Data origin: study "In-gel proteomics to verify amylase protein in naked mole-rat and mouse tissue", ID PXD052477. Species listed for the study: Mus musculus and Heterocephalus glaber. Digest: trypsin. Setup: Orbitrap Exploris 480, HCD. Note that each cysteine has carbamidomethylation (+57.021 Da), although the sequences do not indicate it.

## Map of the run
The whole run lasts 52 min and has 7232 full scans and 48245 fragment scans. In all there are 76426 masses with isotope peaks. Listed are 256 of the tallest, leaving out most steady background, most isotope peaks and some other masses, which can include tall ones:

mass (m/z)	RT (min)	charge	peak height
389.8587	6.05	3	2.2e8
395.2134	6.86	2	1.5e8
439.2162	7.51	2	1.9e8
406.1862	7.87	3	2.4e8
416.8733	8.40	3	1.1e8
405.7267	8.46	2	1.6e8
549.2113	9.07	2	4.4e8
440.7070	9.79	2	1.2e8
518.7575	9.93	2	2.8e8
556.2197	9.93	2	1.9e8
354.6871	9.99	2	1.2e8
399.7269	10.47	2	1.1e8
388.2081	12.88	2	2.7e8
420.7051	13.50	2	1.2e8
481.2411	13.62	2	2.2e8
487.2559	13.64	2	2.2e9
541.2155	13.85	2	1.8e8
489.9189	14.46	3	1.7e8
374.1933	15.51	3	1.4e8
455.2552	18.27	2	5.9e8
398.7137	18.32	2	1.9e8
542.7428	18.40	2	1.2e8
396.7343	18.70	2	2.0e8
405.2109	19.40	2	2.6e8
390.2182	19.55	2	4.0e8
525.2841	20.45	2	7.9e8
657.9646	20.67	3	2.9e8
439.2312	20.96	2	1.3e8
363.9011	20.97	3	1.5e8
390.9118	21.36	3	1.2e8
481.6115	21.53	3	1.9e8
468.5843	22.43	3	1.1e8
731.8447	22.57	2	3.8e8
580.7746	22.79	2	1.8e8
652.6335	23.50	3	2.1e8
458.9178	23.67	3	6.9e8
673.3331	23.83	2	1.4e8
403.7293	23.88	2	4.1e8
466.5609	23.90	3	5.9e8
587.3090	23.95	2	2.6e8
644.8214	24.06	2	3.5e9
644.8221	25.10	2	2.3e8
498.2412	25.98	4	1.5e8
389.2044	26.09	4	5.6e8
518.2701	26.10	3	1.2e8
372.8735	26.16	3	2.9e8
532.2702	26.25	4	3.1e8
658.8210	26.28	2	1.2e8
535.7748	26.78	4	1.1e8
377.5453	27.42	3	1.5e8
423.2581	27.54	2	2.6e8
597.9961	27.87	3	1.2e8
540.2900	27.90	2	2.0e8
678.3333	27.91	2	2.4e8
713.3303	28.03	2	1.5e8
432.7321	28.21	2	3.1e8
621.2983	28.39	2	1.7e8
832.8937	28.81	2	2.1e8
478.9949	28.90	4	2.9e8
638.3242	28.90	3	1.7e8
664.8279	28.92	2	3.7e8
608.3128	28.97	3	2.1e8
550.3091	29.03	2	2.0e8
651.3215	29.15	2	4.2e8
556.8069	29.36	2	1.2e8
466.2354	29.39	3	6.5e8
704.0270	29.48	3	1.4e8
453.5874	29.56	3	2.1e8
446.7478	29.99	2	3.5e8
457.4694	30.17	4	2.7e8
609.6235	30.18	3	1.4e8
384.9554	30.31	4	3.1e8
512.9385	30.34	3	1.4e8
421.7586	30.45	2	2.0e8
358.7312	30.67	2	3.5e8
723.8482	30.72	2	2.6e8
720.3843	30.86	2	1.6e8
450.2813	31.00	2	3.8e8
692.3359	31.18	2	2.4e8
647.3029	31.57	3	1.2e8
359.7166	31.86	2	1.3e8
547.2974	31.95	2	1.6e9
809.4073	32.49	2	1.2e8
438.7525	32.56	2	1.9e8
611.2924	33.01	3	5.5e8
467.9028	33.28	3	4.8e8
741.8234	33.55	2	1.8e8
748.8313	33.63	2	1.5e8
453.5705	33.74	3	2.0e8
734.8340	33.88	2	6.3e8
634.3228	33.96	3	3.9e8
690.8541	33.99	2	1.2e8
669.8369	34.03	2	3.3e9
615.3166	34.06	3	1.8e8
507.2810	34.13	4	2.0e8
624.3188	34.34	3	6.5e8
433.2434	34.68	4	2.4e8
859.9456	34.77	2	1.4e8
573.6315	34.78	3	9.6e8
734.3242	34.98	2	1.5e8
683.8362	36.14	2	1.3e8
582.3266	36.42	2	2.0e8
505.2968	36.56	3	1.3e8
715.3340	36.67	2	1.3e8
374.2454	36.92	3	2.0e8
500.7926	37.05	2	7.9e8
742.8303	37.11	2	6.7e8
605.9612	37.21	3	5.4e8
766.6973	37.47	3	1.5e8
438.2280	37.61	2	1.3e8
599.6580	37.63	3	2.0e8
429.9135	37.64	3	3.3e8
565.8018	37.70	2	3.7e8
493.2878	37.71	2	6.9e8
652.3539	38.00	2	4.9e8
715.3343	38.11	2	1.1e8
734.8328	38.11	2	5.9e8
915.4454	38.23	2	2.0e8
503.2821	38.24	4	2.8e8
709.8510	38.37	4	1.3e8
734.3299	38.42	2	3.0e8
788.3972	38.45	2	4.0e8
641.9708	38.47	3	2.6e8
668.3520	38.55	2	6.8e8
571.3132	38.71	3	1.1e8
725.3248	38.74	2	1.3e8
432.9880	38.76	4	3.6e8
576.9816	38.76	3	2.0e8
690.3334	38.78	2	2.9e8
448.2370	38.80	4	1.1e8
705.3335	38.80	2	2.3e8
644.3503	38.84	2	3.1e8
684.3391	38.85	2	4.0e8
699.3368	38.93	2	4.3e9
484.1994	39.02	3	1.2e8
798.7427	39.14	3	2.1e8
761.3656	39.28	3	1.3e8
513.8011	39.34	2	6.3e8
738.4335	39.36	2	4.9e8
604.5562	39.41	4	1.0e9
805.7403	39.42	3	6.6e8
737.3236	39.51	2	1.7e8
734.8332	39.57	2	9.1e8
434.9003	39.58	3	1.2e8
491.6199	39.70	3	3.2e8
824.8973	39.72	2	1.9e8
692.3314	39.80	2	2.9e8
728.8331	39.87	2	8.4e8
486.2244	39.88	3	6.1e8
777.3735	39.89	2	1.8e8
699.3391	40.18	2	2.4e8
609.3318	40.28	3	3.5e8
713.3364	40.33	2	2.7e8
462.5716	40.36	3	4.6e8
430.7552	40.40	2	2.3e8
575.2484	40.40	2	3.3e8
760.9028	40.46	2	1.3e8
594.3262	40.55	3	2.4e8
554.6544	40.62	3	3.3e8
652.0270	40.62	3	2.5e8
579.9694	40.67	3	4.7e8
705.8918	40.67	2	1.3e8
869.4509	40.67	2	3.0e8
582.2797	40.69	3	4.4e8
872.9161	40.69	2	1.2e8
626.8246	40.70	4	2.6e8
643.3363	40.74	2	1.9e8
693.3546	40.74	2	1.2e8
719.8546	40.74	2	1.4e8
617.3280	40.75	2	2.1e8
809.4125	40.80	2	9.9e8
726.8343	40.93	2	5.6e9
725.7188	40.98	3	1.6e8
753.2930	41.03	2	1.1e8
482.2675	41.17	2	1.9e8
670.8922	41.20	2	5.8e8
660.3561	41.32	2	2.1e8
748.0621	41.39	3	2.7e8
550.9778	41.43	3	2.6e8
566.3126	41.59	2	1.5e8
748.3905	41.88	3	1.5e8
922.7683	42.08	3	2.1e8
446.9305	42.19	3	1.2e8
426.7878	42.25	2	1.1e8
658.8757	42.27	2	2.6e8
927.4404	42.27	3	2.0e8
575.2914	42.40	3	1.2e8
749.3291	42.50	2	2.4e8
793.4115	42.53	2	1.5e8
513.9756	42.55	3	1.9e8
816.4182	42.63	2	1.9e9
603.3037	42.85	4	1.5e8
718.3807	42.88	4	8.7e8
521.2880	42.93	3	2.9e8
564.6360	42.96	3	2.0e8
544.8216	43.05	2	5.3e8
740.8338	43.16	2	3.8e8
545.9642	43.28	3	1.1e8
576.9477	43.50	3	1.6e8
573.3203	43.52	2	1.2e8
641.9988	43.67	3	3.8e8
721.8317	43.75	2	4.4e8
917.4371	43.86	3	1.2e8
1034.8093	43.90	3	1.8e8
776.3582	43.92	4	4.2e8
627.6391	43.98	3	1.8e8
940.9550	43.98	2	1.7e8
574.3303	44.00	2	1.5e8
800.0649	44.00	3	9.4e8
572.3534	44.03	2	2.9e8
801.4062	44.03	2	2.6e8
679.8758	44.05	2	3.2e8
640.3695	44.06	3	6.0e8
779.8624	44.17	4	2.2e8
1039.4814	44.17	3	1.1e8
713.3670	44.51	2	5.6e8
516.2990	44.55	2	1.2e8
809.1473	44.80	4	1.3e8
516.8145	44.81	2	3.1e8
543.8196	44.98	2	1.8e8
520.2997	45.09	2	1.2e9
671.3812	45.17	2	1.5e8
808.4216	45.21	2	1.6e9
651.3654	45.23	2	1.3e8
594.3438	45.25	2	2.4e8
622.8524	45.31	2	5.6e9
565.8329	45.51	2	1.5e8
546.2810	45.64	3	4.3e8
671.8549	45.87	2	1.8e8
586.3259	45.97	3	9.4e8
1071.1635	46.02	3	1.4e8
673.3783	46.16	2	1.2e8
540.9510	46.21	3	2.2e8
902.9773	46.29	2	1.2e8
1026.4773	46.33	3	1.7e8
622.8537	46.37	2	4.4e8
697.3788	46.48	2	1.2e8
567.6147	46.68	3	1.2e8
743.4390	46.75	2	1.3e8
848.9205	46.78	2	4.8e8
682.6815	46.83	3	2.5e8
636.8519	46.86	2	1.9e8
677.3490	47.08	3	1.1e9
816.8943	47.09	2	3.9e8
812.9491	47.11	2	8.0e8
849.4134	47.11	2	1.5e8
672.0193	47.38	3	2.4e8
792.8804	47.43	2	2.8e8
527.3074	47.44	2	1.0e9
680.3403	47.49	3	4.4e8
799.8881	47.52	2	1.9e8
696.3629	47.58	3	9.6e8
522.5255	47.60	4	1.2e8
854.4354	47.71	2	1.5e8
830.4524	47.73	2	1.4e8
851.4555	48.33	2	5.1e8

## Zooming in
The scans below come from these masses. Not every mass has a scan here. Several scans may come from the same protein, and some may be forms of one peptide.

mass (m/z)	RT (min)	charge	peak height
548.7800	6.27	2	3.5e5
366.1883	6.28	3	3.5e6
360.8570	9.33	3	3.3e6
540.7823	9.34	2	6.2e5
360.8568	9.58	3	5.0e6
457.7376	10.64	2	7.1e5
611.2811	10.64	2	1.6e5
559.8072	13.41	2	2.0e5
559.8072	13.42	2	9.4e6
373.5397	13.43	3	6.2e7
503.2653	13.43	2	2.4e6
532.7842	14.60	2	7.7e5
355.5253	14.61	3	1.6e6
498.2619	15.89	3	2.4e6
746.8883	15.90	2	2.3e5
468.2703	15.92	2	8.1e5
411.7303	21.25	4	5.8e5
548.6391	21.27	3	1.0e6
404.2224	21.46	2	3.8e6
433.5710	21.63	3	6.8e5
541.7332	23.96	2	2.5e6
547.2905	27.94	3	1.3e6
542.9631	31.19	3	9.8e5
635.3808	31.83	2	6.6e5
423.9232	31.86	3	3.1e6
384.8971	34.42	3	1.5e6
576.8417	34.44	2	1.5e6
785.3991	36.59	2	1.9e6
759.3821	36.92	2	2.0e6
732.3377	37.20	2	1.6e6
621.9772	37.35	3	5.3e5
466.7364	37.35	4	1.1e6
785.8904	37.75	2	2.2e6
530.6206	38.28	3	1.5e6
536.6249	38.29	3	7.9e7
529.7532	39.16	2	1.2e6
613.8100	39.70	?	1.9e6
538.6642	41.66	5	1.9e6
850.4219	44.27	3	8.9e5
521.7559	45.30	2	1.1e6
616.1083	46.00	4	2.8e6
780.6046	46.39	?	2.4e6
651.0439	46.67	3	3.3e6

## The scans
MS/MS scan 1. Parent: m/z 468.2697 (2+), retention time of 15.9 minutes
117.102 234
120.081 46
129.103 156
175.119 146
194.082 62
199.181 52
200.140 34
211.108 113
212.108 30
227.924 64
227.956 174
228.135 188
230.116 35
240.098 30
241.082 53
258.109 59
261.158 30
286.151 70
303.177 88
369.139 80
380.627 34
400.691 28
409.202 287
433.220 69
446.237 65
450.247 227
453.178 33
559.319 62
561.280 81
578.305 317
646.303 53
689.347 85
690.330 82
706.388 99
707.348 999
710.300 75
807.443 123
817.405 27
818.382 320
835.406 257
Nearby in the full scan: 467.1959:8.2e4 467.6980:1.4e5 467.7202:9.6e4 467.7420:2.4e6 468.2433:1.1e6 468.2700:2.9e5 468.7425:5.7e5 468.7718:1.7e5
Marked peaks: 120.081 imm F | 129.103 y1-H2O | 261.158 y2 | 446.237 y4 | 559.319 y5 | 706.388 y6 | 807.443 y7
Peptide: KTFLGQNK - strong
Probable second peptide in the scan: VQEQFQR, 2+, precursor 467.74. Ions: 175.119 y1 | 228.135 b2 | 303.177 y2 | 450.247 y3 | 578.305 y4 | 707.348 y5 | 835.406 y6

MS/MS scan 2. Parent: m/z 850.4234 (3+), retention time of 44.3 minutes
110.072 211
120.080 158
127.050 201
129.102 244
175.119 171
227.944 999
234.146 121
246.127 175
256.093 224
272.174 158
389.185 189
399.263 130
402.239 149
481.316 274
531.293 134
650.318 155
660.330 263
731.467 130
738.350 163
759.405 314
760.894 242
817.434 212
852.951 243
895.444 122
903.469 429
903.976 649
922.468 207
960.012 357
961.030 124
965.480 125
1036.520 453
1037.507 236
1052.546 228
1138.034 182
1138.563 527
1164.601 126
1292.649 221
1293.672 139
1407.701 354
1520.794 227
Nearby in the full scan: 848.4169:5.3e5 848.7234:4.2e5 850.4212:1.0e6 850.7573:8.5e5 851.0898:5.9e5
Marked peaks: 127.050 b2-H2O | 175.119 y1 | 256.093 b3-H2O | 399.263 int. ITAI | 402.239 y3 | 531.293 y4 | 660.330 y5 | 759.405 y6 | 760.894 y12++ | 817.434 y13++ | 852.951 y14++ | 903.469 y15++ | 903.976 y15++ isotope | 922.468 y7 | 960.012 y16++ | 1036.520 y8 | 1052.546 y18++ | 1138.563 y20++ | 1164.601 y9 | 1292.649 y10 | 1407.701 y11 | 1520.794 y12
Peptide: GSEGDGQITAILDQKNYVEELNR - very strong

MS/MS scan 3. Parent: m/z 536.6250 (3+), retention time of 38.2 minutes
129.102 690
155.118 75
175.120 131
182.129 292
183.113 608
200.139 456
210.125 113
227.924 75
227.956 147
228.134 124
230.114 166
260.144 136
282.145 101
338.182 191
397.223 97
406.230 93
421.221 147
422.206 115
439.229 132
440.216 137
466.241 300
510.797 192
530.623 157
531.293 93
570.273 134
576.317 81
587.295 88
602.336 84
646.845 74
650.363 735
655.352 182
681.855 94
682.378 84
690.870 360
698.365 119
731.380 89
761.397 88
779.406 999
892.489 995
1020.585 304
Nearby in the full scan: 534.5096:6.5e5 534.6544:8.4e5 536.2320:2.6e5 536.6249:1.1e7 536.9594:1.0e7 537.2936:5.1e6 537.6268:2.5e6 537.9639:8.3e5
Marked peaks: 175.120 y1 | 200.139 a2 | 210.125 b2-H2O | 228.134 b2 | 230.114 int. AGT | 260.144 int. MK | 282.145 b3-NH3 | 338.182 y2 | 406.230 b8-H2O++ | 439.229 b5-H2O | 440.216 b5-NH3 | 466.241 y3 | 510.797 y8++ | 530.623 precursor-H2O+++ | 570.273 b6-H2O | 576.317 y9++ | 650.363 y5 | 655.352 y11++ | 690.870 y12++ | 698.365 b7-H2O | 761.397 y6-H2O | 779.406 y6 | 892.489 y7 | 1020.585 y8
Peptide: QVAGTMKLELAQYR - very strong

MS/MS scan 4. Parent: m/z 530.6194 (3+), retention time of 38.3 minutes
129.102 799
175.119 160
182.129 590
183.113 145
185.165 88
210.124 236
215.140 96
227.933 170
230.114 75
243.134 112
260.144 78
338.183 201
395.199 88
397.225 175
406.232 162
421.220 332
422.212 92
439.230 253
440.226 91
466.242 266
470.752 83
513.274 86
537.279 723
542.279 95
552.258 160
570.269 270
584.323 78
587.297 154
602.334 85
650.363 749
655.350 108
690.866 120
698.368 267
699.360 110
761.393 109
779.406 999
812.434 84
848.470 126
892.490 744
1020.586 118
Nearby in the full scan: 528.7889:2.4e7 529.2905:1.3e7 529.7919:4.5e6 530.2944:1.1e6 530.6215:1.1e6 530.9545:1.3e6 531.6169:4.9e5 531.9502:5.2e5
Marked peaks: no ion series assigned
Peptide: no reliable match

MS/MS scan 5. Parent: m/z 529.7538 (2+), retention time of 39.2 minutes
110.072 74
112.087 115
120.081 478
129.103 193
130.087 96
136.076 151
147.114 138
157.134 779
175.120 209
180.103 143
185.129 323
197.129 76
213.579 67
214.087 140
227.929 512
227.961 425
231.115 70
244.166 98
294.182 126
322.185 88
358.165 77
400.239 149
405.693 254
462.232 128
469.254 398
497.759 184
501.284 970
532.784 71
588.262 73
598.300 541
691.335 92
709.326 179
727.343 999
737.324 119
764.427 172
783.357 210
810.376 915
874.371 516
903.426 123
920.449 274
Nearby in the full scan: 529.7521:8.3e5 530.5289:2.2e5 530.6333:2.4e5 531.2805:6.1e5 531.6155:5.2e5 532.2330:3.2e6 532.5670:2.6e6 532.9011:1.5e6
Marked peaks: 112.087 imm R-NH3 | 120.081 imm F | 157.134 a2 | 175.120 y1 | 185.129 b2 | 322.185 y2 | 469.254 y3 | 598.300 y4 | 709.326 y5-H2O | 727.343 y5 | 737.324 b6 | 810.376 y6-CH4SO | 874.371 y6
Peptide: ALM(ox)EEFFR - very strong

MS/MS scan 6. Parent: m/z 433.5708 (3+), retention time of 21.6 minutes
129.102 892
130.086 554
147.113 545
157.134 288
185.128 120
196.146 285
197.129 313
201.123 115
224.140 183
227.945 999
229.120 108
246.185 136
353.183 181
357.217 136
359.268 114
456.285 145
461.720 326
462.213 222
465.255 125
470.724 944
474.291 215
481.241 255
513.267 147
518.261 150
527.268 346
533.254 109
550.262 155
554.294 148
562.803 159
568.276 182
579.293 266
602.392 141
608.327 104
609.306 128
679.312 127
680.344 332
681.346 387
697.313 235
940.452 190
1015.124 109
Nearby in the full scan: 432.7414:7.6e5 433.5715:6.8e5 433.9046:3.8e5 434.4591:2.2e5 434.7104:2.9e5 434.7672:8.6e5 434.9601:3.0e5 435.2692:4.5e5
Marked peaks: 129.102 y1-H2O | 130.086 y1-NH3 | 147.113 y1 | 201.123 int. DL-CO | 224.140 b2-H2O | 229.120 int. DL | 246.185 y2 | 353.183 b3-H2O | 357.217 y6++ | 359.268 y3 | 456.285 y4-H2O | 461.720 b8-H2O++ | 462.213 b8-NH3++ | 470.724 b8++ | 474.291 y4 | 481.241 b4-H2O | 518.261 b9-H2O++ | 527.268 b9++ | 568.276 b5-H2O | 602.392 y5 | 679.312 b6-H2O | 697.313 b6 | 940.452 b8
Peptide: QLEQSE(-h2o)KDLVK - weak; alternatively QLEQS(-h2o)EKDLVK - very weak; alternatively QLE(-h2o)QSEKDLVK - very weak
The peaks do not settle the modification site.

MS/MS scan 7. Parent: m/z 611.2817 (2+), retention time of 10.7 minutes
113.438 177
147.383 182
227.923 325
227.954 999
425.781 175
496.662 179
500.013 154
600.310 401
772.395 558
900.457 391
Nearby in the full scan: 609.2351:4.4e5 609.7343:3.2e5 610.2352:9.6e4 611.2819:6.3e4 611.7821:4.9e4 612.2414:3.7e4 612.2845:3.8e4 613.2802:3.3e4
Marked peaks: 600.310 y5 | 772.395 y7 | 900.457 y9
Peptide: SSM(ox)GATAPEAQR - strong

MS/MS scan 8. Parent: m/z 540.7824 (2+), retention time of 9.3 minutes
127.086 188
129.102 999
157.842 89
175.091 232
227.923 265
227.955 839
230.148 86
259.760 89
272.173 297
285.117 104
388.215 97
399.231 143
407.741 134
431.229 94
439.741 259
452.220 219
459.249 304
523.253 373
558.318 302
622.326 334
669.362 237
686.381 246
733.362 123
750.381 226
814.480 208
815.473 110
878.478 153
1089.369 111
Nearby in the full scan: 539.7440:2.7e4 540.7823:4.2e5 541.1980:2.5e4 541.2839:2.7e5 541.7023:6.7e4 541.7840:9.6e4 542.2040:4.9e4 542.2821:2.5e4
Marked peaks: 129.102 y1-H2O | 175.091 a2 | 230.148 y2-CH4SO | 407.741 y8-CH4SO++ | 431.229 y8-NH3++ | 439.741 y8++ | 452.220 y4 | 523.253 y5 | 622.326 y6 | 686.381 y7-CH4SO | 733.362 y7-NH3 | 750.381 y7 | 814.480 y8-CH4SO | 878.478 y8
Peptide: AMKQVAGTM(ox)K - very strong

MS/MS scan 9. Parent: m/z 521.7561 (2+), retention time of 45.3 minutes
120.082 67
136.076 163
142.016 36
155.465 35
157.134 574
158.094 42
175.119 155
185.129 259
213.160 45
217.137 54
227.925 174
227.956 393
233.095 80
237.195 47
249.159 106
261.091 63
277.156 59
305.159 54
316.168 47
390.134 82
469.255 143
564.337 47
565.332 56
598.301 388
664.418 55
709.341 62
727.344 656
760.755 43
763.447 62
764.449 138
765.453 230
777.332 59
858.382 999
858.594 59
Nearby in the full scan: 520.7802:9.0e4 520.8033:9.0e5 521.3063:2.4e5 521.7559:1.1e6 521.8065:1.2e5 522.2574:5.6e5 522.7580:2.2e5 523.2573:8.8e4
Against scan 5, this peptide measures about 16.00 Da lighter. Recurring here: scan 5's b2, y1, y3, y4 and y5. Moved by the same mass: that scan's y6 to 858.382.
Marked peaks: 120.082 imm F | 157.134 a2 | 158.094 y1-NH3 | 175.119 y1 | 185.129 b2 | 233.095 int. ME-CO | 261.091 int. ME | 305.159 y2-NH3 | 316.168 b3 | 390.134 int. MEE | 469.255 y3 | 598.301 y4 | 727.344 y5 | 858.382 y6
Peptide: ALMEEFFR - very strong

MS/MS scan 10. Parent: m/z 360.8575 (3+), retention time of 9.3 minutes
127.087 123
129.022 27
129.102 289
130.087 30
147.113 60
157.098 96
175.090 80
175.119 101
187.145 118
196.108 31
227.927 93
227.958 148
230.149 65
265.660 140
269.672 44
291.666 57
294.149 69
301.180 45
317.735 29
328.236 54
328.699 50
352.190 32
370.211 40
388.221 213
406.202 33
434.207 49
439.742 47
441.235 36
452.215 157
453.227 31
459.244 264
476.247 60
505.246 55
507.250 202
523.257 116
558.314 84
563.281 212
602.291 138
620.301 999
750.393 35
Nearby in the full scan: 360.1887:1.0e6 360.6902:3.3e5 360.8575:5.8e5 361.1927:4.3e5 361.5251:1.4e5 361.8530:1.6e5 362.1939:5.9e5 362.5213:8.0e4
The same neutral mass as scan 8, at another charge and at about the same time. The peaks in common include that scan's y4, y5, y7 and y8++.
Marked peaks: 129.102 y1-H2O | 130.087 y1-NH3 | 147.113 y1 | 175.090 a2 | 230.149 y2-CH4SO | 294.149 y2 | 388.221 y4-CH4SO | 434.207 y4-H2O | 439.742 y8++ | 441.235 b4-H2O | 452.215 y4 | 459.244 b4 | 505.246 y5-H2O | 523.257 y5 | 558.314 b5 | 750.393 y7
Peptide: AMKQVAGTM(ox)K - very strong

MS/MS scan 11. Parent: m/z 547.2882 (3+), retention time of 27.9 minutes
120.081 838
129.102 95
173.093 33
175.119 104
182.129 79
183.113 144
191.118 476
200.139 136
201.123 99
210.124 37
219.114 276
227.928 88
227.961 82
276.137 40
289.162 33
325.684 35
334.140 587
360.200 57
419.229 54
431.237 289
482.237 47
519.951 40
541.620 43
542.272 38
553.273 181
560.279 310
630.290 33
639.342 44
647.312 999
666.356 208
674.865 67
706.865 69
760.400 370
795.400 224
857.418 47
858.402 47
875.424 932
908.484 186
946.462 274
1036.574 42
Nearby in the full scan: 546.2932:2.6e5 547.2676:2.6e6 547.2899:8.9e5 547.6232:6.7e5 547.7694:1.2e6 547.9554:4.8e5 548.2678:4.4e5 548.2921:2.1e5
Marked peaks: no ion series assigned
Peptide: unidentified

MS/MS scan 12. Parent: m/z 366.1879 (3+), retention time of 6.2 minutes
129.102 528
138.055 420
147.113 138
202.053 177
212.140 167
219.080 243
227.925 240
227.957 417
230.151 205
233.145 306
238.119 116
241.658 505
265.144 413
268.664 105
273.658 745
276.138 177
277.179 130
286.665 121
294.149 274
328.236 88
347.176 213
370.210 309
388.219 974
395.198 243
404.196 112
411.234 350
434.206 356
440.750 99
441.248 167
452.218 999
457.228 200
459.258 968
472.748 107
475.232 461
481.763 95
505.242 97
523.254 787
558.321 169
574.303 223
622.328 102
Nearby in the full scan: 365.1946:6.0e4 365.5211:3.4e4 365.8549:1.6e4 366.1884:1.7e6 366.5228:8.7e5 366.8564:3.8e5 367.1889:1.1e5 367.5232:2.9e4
Relative to scan 10, the neutral mass is about 15.99 Da heavier. Recurring here: that scan's y1, y2, y4 and y5. Shifted by that mass: scan 10's b4 to 475.232, b5 to 574.303.
Marked peaks: 129.102 y1-H2O | 147.113 y1 | 219.080 b2 | 230.151 y2-CH4SO | 238.119 b4++ | 276.138 y2-H2O | 294.149 y2 | 347.176 b3 | 388.219 y4-CH4SO | 395.198 y3 | 404.196 int. M(ox)KQ | 411.234 b4-CH4SO | 434.206 y4-H2O | 452.218 y4 | 457.228 b4-H2O | 459.258 y5-CH4SO | 475.232 b4 | 505.242 y5-H2O | 523.254 y5 | 558.321 y6-CH4SO | 574.303 b5 | 622.328 y6
Peptide: AM(ox)KQVAGTM(ox)K - very strong

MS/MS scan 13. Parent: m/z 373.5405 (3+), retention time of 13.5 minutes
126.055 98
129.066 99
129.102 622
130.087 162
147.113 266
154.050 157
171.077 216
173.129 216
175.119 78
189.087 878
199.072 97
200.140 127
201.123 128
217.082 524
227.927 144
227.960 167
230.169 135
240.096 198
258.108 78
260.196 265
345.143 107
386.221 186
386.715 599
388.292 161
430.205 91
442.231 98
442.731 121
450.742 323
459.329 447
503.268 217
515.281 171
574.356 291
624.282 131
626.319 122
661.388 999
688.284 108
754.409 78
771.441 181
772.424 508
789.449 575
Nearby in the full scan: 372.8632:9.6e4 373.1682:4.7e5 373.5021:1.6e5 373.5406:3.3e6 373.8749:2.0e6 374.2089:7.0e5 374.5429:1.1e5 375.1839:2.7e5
Marked peaks: 129.102 y1-H2O | 130.087 y1-NH3 | 147.113 y1 | 173.129 a2 | 189.087 int. SE-CO | 199.072 int. SE-H2O | 200.140 int. AK | 201.123 b2 | 217.082 int. SE | 230.169 y4++ | 240.096 int. EQ-H2O | 258.108 int. EQ | 260.196 y2 | 345.143 int. SEQ | 386.221 y7-H2O++ | 386.715 y7-NH3++ | 388.292 y3 | 450.742 y8-H2O++ | 459.329 y4 | 503.268 y9++ | 574.356 y5 | 661.388 y6 | 771.441 y7-H2O | 772.424 y7-NH3 | 789.449 y7
Peptide: ISEQSDAKLK - very strong

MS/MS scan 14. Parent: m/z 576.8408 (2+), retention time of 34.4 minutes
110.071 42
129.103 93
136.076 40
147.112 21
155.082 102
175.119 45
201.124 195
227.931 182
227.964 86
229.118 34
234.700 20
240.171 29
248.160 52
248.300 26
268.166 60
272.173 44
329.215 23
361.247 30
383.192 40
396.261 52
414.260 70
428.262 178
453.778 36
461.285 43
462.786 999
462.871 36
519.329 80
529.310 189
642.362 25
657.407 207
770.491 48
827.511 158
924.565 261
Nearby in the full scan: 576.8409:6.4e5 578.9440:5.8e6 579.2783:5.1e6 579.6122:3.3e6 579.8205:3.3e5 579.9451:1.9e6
Marked peaks: 155.082 int. PG | 175.119 y1 | 201.124 a2 | 229.118 b2 | 268.166 int. LPG | 383.192 b4 | 396.261 int. PGLK | 414.260 y8++ | 428.262 y4 | 453.778 y9-H2O++ | 462.786 y9++ | 519.329 y10++ | 529.310 y5 | 657.407 y6 | 770.491 y7 | 827.511 y8 | 924.565 y9
Peptide: DLPGLKTPVGR - very strong

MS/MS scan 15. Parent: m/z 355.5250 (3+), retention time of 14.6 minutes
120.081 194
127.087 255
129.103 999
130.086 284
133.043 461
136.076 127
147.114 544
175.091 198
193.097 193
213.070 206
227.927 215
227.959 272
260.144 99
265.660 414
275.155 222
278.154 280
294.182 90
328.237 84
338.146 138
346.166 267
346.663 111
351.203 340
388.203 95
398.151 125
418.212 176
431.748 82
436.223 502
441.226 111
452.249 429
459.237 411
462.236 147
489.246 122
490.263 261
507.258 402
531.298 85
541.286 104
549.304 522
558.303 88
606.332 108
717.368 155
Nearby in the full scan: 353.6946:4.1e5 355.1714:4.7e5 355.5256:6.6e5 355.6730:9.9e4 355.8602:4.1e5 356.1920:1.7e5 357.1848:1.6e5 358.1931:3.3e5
Relative to scan 8, the neutral mass is about 16.00 Da lighter. Moved by the same mass, divided by the ion's charge: scan 8's y4 to 436.223, y5 to 507.258, y6 to 606.332, y8++ to 431.748.
Marked peaks: 129.103 y1-H2O | 130.086 y1-NH3 | 147.114 y1 | 175.091 a2 | 260.144 y2-H2O | 278.154 y2 | 388.203 int. MKQ | 418.212 y4-H2O | 431.748 y8++ | 436.223 y4 | 441.226 b4-H2O | 459.237 b4 | 489.246 y5-H2O | 507.258 y5 | 541.286 b5-NH3 | 558.303 b5 | 606.332 y6 | 717.368 y7-NH3
Peptide: AMKQVAGTMK - very strong

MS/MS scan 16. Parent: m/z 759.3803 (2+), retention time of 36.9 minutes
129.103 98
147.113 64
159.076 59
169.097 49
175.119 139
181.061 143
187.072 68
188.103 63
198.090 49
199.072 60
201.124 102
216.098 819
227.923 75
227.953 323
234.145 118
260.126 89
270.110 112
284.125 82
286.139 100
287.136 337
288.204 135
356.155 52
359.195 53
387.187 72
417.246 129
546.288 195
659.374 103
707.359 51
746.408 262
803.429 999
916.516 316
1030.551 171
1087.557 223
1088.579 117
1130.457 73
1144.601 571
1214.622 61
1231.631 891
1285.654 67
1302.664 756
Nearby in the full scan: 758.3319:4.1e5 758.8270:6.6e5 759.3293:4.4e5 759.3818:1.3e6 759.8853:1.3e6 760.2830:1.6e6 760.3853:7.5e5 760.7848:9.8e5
Marked peaks: 159.076 int. AS | 175.119 y1 | 188.103 a2 | 198.090 b2-H2O | 199.072 b2-NH3 | 201.124 int. SI | 216.098 b2 | 270.110 b3-NH3 | 287.136 b3 | 288.204 y2 | 356.155 b4-H2O | 387.187 int. GSIE | 417.246 y3 | 546.288 y4 | 659.374 y5 | 707.359 y14-NH3++ | 746.408 y6 | 803.429 y7 | 916.516 y8 | 1030.551 y9 | 1144.601 y11 | 1231.631 y12 | 1285.654 y13-NH3 | 1302.664 y13
Peptide: SQASGGNLGSIEELR - very strong

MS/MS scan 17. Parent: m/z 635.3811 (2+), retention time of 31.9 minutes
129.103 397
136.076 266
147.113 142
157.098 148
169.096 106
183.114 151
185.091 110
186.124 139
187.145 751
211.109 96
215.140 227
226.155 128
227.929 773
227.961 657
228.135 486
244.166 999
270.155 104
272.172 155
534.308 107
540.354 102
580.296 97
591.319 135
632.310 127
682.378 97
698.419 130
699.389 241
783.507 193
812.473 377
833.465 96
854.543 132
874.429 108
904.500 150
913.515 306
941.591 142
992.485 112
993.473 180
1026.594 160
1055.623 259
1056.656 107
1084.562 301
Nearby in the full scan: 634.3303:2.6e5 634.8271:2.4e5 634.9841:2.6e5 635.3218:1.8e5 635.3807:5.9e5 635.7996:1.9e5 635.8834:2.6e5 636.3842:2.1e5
Marked peaks: 129.103 y1-H2O | 147.113 y1 | 187.145 a2 | 215.140 b2 | 226.155 y2-H2O | 244.166 y2 | 783.507 y7 | 854.543 y8 | 913.515 b9 | 941.591 y9 | 1026.594 b10 | 1055.623 y10
Peptide: TLNSAANKLIPK - very strong

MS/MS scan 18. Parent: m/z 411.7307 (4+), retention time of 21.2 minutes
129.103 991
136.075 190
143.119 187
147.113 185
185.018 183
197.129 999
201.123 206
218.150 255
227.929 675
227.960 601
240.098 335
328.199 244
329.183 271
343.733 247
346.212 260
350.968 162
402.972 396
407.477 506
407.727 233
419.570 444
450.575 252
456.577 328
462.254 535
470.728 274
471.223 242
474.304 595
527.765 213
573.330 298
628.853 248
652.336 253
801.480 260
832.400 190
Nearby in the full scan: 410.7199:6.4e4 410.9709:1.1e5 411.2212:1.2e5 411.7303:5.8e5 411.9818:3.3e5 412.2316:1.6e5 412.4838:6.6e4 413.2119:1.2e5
Marked peaks: 129.103 y1-H2O | 147.113 y1 | 201.123 y2-NH3 | 218.150 y2 | 328.199 y3-H2O | 329.183 y3-NH3 | 343.733 y6++ | 346.212 y3 | 407.477 precursor-NH3++++ | 407.727 precursor-NH3++++ isotope | 470.728 b8-H2O++ | 474.304 y4 | 573.330 y10++ | 628.853 y11-NH3++ | 801.480 y7
Peptide: QLEQSEKDLVKQAK - very strong

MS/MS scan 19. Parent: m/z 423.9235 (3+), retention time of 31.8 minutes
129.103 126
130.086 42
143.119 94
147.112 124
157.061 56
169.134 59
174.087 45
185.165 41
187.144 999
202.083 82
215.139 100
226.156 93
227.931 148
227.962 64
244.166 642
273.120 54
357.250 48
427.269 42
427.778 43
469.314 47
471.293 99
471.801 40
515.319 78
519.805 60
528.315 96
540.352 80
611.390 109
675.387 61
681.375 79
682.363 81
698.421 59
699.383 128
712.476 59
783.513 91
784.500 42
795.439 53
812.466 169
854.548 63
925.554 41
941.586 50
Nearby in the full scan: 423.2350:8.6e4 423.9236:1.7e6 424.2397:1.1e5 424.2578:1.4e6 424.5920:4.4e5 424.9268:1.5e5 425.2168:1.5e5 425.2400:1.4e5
The same neutral mass as scan 17, in a different charge state and at about the same time. The peaks in common include that scan's b2, y1, y2, y7, y8 and y9.
Marked peaks: 129.103 y1-H2O | 130.086 y1-NH3 | 147.112 y1 | 174.087 int. NS-CO | 187.144 a2 | 202.083 int. NS | 215.139 b2 | 226.156 y2-H2O | 244.166 y2 | 273.120 int. NSA | 357.250 y3 | 427.269 int. ANKL | 427.778 y8++ | 469.314 int. NKLI | 471.293 y9++ | 519.805 y10-NH3++ | 528.315 y10++ | 712.476 y6 | 783.513 y7 | 854.548 y8 | 941.586 y9
Peptide: TLNSAANKLIPK - very strong

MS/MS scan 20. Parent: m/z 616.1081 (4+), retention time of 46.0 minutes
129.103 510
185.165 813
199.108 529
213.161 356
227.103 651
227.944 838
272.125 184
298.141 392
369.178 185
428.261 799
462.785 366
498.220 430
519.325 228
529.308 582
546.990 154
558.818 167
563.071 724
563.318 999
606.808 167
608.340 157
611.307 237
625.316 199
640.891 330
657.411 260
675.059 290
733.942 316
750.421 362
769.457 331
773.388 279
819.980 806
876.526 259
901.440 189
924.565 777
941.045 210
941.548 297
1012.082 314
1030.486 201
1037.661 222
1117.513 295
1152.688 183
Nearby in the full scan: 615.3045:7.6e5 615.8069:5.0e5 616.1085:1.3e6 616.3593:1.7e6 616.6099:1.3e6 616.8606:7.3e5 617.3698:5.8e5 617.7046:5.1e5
Relative to scan 14, the neutral mass is about 1308.74 Da heavier. Recurring here: scan 14's y4, y5, y6, y9, y9++ and y10++.
Marked peaks: 185.165 a2 | 199.108 int. TP | 213.161 b2 | 227.103 int. PE | 272.125 int. EAA | 298.141 int. PEA | 369.178 int. PEAA | 428.261 y4 | 462.785 y9++ | 498.220 int. PEAAE | 519.325 y10++ | 529.308 y5 | 546.990 y16+++ | 563.071 y22++++ | 563.318 b6-H2O | 611.307 int. PEAAEI | 640.891 y12++ | 657.411 y6 | 675.059 y20+++ | 733.942 y14++ | 750.421 y22+++ | 769.457 y15++ | 819.980 y16++ | 876.526 y17++ | 924.565 y9 | 941.045 y18++ | 941.548 y18++ isotope | 1012.082 y20++ | 1037.661 y10 | 1152.688 y11
Peptide: LVPEAAEITASVKDLPGLKTPVGR - very strong

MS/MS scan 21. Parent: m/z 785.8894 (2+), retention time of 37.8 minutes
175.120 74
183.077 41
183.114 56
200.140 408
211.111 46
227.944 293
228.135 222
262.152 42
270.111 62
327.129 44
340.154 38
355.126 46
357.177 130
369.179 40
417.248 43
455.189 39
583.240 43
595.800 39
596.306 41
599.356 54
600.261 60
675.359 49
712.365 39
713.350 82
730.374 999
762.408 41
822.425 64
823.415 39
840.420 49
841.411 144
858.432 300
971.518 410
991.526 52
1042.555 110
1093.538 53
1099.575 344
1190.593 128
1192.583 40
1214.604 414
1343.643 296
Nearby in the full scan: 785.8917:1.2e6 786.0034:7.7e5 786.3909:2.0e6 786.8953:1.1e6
Marked peaks: 175.120 y1 | 200.140 a2 | 211.111 b2-NH3 | 228.135 b2 | 340.154 b3-NH3 | 357.177 b3 | 417.248 y3 | 583.240 b6-NH3 | 600.261 b6 | 712.365 y6-H2O | 713.350 b7 | 730.374 y6 | 840.420 y7-H2O | 841.411 b8 | 858.432 y7 | 971.518 y8 | 1042.555 y9 | 1099.575 y10 | 1214.604 y11 | 1343.643 y12
Peptide: NLEN(deam)GALQPSELER - very strong

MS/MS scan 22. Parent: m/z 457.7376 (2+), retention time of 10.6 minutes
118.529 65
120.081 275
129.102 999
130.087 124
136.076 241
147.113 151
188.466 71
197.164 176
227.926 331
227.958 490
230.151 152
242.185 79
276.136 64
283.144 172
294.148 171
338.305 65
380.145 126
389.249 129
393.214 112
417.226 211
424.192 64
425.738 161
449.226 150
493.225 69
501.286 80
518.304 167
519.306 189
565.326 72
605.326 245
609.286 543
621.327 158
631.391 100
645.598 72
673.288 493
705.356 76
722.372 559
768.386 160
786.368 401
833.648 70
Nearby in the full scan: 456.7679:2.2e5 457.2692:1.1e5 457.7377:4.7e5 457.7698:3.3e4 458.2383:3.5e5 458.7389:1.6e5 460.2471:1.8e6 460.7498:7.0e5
Marked peaks: 129.102 y1-H2O | 130.087 y1-NH3 | 136.076 imm Y | 147.113 y1 | 230.151 y2-CH4SO | 242.185 b2 | 276.136 y2-H2O | 294.148 y2 | 380.145 int. SEY | 393.214 y3-CH4SO | 425.738 precursor-CH4SO++ | 449.226 precursor-NH3++ | 609.286 y5-CH4SO | 621.327 b5 | 673.288 y5 | 722.372 y6-CH4SO | 786.368 y6
Peptide: KLSEYM(ox)K - very strong

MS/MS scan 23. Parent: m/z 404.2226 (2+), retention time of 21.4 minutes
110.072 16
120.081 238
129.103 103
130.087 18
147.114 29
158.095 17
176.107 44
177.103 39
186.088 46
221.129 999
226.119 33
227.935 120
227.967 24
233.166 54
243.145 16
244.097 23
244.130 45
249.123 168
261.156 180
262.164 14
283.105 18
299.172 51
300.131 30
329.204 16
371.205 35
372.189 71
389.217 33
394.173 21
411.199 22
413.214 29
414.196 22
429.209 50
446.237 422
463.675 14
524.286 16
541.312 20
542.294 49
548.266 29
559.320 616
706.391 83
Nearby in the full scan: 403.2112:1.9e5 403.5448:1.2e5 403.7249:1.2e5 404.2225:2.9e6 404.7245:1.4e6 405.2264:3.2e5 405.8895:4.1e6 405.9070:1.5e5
Relative to scan 1, this peptide measures about 128.09 Da lighter. The peaks in common include that scan's y2, y4, y5 and y6.
Marked peaks: 120.081 imm F | 129.103 y1-H2O | 130.087 y1-NH3 | 147.114 y1 | 186.088 int. GQ | 221.129 a2 | 243.145 y2-H2O | 244.130 y2-NH3 | 249.123 b2 | 261.156 y2 | 299.172 int. LGQ | 300.131 int. GQN | 371.205 y3-H2O | 372.189 y3-NH3 | 389.217 y3 | 413.214 int. LGQN | 429.209 y4-NH3 | 446.237 y4 | 542.294 y5-NH3 | 559.320 y5 | 706.391 y6
Peptide: TFLGQNK - very strong

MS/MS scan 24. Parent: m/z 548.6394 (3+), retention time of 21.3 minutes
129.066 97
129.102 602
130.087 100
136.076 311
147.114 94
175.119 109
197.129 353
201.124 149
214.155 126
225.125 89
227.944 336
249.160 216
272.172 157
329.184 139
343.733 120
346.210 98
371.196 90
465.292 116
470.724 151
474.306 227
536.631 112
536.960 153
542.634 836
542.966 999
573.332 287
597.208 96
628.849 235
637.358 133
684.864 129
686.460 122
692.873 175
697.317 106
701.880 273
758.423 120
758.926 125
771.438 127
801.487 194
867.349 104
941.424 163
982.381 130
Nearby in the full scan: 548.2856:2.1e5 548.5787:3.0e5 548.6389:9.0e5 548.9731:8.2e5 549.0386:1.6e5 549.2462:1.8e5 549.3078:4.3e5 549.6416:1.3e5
Same neutral mass as scan 18, in a different charge state and at about the same time. Shared peaks include that scan's y1, y3, y4, y6++, y7 and y10++.
Marked peaks: 129.102 y1-H2O | 130.087 y1-NH3 | 147.114 y1 | 201.124 y2-NH3 | 214.155 a2 | 225.125 b2-NH3 | 329.184 y3-NH3 | 343.733 y6++ | 346.210 y3 | 371.196 b3 | 465.292 y8++ | 470.724 b8-H2O++ | 474.306 y4 | 542.634 precursor-H2O+++ | 542.966 precursor-NH3+++ | 573.332 y10++ | 628.849 y11-NH3++ | 637.358 y11++ | 686.460 y6 | 692.873 y12-H2O++ | 697.317 b6-H2O | 701.880 y12++ | 758.423 y13++ | 758.926 y13++ isotope | 801.487 y7 | 941.424 b8-NH3
Peptide: QLEQSEKDLVKQAK - very strong

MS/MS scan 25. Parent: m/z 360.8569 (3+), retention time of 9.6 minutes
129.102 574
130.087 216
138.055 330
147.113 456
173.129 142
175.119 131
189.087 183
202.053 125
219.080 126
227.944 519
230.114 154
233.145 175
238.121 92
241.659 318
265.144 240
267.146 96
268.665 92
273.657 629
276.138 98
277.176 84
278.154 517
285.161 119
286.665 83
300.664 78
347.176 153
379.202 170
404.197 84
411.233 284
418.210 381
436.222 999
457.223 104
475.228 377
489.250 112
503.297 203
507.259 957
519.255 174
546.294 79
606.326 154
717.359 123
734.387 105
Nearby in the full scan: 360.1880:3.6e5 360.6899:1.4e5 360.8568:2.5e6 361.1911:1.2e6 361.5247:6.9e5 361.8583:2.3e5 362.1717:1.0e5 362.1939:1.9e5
Compared with scan 12, this peptide measures about 15.99 Da lighter. The peaks in common include that scan's b2, b3, b4, b4++ and y1. Shifted by that mass: scan 12's y2 to 278.154, y3 to 379.202, y4 to 436.222, y5 to 507.259, y6 to 606.326.
Marked peaks: 129.102 y1-H2O | 130.087 y1-NH3 | 147.113 y1 | 219.080 b2 | 230.114 int. AGT | 238.121 b4++ | 276.138 int. M(ox)K | 278.154 y2 | 347.176 b3 | 379.202 y3 | 404.197 int. M(ox)KQ | 411.233 b4-CH4SO | 418.210 y4-H2O | 436.222 y4 | 457.223 b4-H2O | 475.228 b4 | 489.250 y5-H2O | 507.259 y5 | 606.326 y6 | 717.359 y7-NH3 | 734.387 y7
Peptide: AM(ox)KQVAGTMK - very strong

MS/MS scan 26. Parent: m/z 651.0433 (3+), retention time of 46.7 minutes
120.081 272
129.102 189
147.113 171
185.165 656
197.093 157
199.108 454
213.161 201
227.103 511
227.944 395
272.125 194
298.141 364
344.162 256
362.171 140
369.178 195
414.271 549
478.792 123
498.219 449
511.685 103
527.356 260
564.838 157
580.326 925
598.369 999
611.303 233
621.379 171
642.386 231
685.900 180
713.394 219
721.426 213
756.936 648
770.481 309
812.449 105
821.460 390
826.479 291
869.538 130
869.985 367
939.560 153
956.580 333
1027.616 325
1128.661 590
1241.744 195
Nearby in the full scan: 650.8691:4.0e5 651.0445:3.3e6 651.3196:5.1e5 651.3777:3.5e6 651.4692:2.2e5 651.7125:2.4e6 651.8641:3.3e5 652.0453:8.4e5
Compared with scan 20, the neutral mass is about 510.30 Da lighter. Recurring here: that scan's b2. Moved by the same mass, divided by the ion's charge: scan 20's y6 to 147.113 (y1 here), y9 to 414.271 (y4 here), y10 to 527.356 (y5 here), y11 to 642.386 (y6 here), y14++ to 478.792 (y9++ here).
Marked peaks: 129.102 y1-H2O | 147.113 y1 | 185.165 a2 | 199.108 int. PE-CO | 213.161 b2 | 227.103 int. PE | 272.125 int. EAA | 298.141 int. PEA | 369.178 int. PEAA | 414.271 y4 | 478.792 y9++ | 498.219 int. PEAAE | 527.356 y5 | 564.838 y11++ | 580.326 y17+++ | 611.303 int. PEAAEI | 621.379 y12++ | 642.386 y6 | 685.900 y13++ | 721.426 y14++ | 756.936 y15++ | 770.481 y7 | 812.449 y16-H2O++ | 821.460 y16++ | 869.538 y8 | 869.985 y17++ | 939.560 y9-NH3 | 956.580 y9 | 1027.616 y10 | 1128.661 y11 | 1241.744 y12
Peptide: LVPEAAEITASVKDLPGLK - very strong

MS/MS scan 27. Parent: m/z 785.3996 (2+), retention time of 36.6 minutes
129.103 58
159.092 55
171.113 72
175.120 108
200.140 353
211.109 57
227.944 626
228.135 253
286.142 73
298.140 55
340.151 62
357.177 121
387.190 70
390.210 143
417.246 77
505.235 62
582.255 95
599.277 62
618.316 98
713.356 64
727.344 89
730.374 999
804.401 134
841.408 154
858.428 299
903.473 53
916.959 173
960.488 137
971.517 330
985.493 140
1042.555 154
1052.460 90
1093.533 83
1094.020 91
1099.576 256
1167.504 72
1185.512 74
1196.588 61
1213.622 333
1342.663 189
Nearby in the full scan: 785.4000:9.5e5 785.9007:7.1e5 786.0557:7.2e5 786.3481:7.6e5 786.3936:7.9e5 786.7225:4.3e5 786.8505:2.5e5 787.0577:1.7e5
Relative to scan 21, this peptide measures about 0.98 Da lighter. The peaks in common include scan 21's b3, y1, y3, y6, y7, y8, y9 and y10. Shifted by that mass: scan 21's b6 to 599.277, y11 to 1213.622, y12 to 1342.663.
Marked peaks: 175.120 y1 | 200.140 a2 | 211.109 b2-NH3 | 228.135 b2 | 340.151 b3-NH3 | 357.177 b3 | 417.246 y3 | 582.255 b6-NH3 | 599.277 b6 | 730.374 y6 | 841.408 y7-NH3 | 858.428 y7 | 971.517 y8 | 1042.555 y9 | 1099.576 y10 | 1196.588 y11-NH3 | 1213.622 y11 | 1342.663 y12
Peptide: NLENGALQPSELER - very strong

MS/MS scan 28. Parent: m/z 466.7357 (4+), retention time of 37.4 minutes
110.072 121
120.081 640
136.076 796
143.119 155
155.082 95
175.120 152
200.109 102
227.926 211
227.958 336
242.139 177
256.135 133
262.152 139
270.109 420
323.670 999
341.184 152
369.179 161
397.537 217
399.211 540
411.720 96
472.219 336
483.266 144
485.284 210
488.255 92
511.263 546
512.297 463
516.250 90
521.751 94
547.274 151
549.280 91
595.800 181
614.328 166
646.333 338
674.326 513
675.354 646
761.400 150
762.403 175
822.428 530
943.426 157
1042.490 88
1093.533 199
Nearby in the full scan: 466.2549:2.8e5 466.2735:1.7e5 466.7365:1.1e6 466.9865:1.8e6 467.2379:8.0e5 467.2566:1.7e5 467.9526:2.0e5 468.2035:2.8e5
Marked peaks: 110.072 imm H | 120.081 imm F | 136.076 imm Y | 155.082 b2 | 175.120 y1 | 200.109 y3++ | 256.135 b5++ | 262.152 y2 | 270.109 int. PGD | 369.179 int. PGDV | 397.537 y10+++ | 399.211 y3 | 411.720 y6++ | 472.219 b9++ | 483.266 a5 | 511.263 b5 | 512.297 y4 | 516.250 int. PGDVF | 521.751 b10++ | 547.274 y9++ | 595.800 y10++ | 646.333 a6 | 674.326 b6 | 675.354 y5 | 822.428 y6 | 943.426 b9 | 1042.490 b10 | 1093.533 y9
Peptide: PGREAYPGDVFYLHSR - very strong

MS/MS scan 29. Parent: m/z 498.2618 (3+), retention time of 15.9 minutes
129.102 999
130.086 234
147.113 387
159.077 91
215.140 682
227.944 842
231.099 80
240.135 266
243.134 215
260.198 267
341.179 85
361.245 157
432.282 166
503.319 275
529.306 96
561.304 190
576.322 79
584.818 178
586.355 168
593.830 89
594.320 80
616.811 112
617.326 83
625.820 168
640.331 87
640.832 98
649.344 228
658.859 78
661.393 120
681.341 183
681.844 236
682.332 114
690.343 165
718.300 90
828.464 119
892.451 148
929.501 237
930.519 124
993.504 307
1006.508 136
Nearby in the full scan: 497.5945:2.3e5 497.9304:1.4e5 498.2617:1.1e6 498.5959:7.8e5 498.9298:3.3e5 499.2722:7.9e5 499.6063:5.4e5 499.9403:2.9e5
Marked peaks: 129.102 y1-H2O | 130.086 y1-NH3 | 147.113 y1 | 215.140 a2 | 243.134 b2 | 260.198 y2 | 361.245 y3 | 432.282 y4 | 503.319 y5 | 529.306 y10-CH4SO++ | 561.304 y10++ | 586.355 y6-CH4SO | 625.820 y11++ | 681.341 y12-H2O++ | 681.844 y12-H2O++ isotope | 690.343 y12++ | 828.464 y8-CH4SO | 892.451 y8 | 929.501 y9-CH4SO | 993.504 y9
Peptide: LEEKTNQM(ox)AATIK - very strong

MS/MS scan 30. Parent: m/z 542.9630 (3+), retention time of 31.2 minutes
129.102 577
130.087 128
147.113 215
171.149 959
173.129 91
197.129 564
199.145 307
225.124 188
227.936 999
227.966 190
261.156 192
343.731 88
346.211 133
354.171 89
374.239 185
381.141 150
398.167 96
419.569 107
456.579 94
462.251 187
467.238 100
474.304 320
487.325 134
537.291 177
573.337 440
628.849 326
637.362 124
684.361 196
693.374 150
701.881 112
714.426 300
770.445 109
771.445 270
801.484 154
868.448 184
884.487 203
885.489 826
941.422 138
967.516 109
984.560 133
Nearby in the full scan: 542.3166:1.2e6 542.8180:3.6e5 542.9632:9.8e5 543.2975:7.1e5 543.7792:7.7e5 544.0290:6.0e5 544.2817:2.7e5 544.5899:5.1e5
Compared with scan 18, this peptide measures about 17.03 Da lighter. Shared peaks include scan 18's y1, y3, y4, y6++, y7 and y10++.
Marked peaks: 129.102 y1-H2O | 130.087 y1-NH3 | 147.113 y1 | 197.129 a2 | 225.124 b2 | 343.731 y6++ | 346.211 y3 | 354.171 b3 | 474.304 y4 | 537.291 precursor-NH3+++ | 573.337 y10++ | 628.849 y11-NH3++ | 637.362 y11++ | 693.374 y12-NH3++ | 701.881 y12++ | 801.484 y7 | 941.422 b8
Peptide: (pyro)-QLEQSEKDLVKQAK - very strong
Probable second peptide in the scan: VVNGPEILNK, 2+, precursor 541.81. Ions: 199.145 b2 | 261.156 y2 | 374.239 y3 | 487.325 y4 | 770.445 y7 | 884.487 y8

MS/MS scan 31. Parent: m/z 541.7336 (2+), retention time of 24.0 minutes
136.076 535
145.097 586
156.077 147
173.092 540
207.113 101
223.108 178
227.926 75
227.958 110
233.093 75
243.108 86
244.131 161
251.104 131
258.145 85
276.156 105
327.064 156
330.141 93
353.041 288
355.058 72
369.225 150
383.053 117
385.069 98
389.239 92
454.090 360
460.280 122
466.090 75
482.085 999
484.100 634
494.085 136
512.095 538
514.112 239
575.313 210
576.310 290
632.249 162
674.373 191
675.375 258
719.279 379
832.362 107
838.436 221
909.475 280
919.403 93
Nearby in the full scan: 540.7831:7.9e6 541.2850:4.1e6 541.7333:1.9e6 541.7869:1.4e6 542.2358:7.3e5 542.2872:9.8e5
Marked peaks: 136.076 imm Y | 156.077 y1 | 223.108 a2 | 233.093 b2-H2O | 243.108 y2 | 251.104 b2 | 258.145 int. LSG | 330.141 y3 | 632.249 y7 | 719.279 y8 | 832.362 y9 | 919.403 y10
Peptide: YSLSGGGMSSH - very strong

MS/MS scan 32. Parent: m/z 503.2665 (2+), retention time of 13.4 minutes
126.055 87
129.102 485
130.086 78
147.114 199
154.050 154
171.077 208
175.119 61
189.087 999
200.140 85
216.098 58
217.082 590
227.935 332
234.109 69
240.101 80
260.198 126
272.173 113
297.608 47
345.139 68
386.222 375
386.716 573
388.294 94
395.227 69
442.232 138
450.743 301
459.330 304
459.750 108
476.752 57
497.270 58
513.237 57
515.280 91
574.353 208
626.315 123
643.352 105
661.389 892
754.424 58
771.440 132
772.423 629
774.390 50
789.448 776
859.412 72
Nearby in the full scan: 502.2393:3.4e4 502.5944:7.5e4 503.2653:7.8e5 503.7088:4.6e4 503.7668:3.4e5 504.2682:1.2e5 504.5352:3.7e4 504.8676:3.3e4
Relative to scan 13, the neutral mass is about 113.08 Da lighter. The two peak together, so the shorter may have broken off the longer in the ion source. Recurring here: scan 13's y1, y2, y3, y4, y5, y6 and y7.
Marked peaks: 129.102 y1-H2O | 130.086 y1-NH3 | 147.114 y1 | 189.087 a2 | 200.140 int. AK | 216.098 int. QS | 217.082 b2 | 260.198 y2 | 345.139 b3 | 386.222 y7-H2O++ | 386.716 y7-NH3++ | 388.294 y3 | 395.227 y7++ | 450.743 y8-H2O++ | 459.330 y4 | 459.750 y8++ | 574.353 y5 | 661.389 y6 | 771.440 y7-H2O | 772.423 y7-NH3 | 789.448 y7 | 859.412 b8
Peptide: SEQSDAKLK - very strong

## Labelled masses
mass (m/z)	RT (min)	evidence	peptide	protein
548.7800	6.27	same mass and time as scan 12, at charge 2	AM(ox)KQVAGTM(ox)K	Atp5f1a
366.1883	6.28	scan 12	AM(ox)KQVAGTM(ox)K	Atp5f1a
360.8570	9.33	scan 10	AMKQVAGTM(ox)K	Atp5f1a
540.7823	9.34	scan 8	AMKQVAGTM(ox)K	Atp5f1a
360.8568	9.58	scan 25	AM(ox)KQVAGTMK	Atp5f1a
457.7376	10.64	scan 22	KLSEYM(ox)K	Rufy3
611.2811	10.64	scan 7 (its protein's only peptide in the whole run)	SSM(ox)GATAPEAQR	Zfyve27 (rests on one peptide)
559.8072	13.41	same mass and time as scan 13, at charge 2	ISEQSDAKLK	Atp5f1a
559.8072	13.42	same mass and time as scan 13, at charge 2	ISEQSDAKLK	Atp5f1a
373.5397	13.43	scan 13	ISEQSDAKLK	Atp5f1a
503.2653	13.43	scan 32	SEQSDAKLK	Atp5f1a
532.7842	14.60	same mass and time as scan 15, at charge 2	AMKQVAGTMK	Atp5f1a
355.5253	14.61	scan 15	AMKQVAGTMK	Atp5f1a
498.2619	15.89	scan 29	LEEKTNQM(ox)AATIK	Rufy3
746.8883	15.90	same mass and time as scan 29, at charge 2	LEEKTNQM(ox)AATIK	Rufy3
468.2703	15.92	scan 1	KTFLGQNK	Rufy3
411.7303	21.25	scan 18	QLEQSEKDLVKQAK	Rufy3
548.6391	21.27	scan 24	QLEQSEKDLVKQAK	Rufy3
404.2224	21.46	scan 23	TFLGQNK	Rufy3
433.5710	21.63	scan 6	QLEQSE(-h2o)KDLVK (site uncertain)	Rufy3
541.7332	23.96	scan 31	YSLSGGGMSSH	Stk24
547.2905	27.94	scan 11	not assigned	-
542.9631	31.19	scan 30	(pyro)-QLEQSEKDLVKQAK	Rufy3
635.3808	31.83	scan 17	TLNSAANKLIPK	Rufy3
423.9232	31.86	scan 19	TLNSAANKLIPK	Rufy3
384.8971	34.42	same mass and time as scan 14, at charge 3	DLPGLKTPVGR	Rufy3
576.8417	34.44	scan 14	DLPGLKTPVGR	Rufy3
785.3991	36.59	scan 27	NLENGALQPSELER	Stk24
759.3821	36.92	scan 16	SQASGGNLGSIEELR	Stk24
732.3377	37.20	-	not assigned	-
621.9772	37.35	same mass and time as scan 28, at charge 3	PGREAYPGDVFYLHSR	Atp5f1a
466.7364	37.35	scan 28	PGREAYPGDVFYLHSR	Atp5f1a
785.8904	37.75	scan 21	NLEN(deam)GALQPSELER	Stk24
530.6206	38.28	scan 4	not assigned	-
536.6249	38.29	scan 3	QVAGTMKLELAQYR	Atp5f1a
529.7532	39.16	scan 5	ALM(ox)EEFFR	Pde1b
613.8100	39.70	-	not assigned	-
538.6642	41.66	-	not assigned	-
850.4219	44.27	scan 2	GSEGDGQITAILDQKNYVEELNR	Rufy3
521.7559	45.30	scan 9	ALMEEFFR	Pde1b
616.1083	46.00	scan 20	LVPEAAEITASVKDLPGLKTPVGR	Rufy3
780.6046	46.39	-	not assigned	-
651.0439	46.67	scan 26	LVPEAAEITASVKDLPGLK	Rufy3

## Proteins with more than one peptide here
- Scans 1, 2, 6, 14, 17, 18, 19, 20, 22, 23, 24, 26, 29 and 30: 11 peptides of Protein RUFY3 (Rufy3, Q9D394, Mus musculus). These scans cover residues 120-127, 139-162, 175-181, 250-272 and 429-467 of its 469 residues.
- Scans 3, 8, 10, 12, 13, 15, 25, 28 and 32: 5 peptides of ATP synthase F(1) complex subunit alpha, mitochondrial (Atp5f1a, Q03265, Mus musculus). These scans cover residues 332-347, 425-441 and 532-541 of its 553 residues.
- Scans 16, 21, 27 and 31: 3 peptides of Serine/threonine-protein kinase 24 (Stk24, A0AAX6RE54, Heterocephalus glaber). These scans cover residues 345-358, 388-402 and 430-440 of its 440 residues.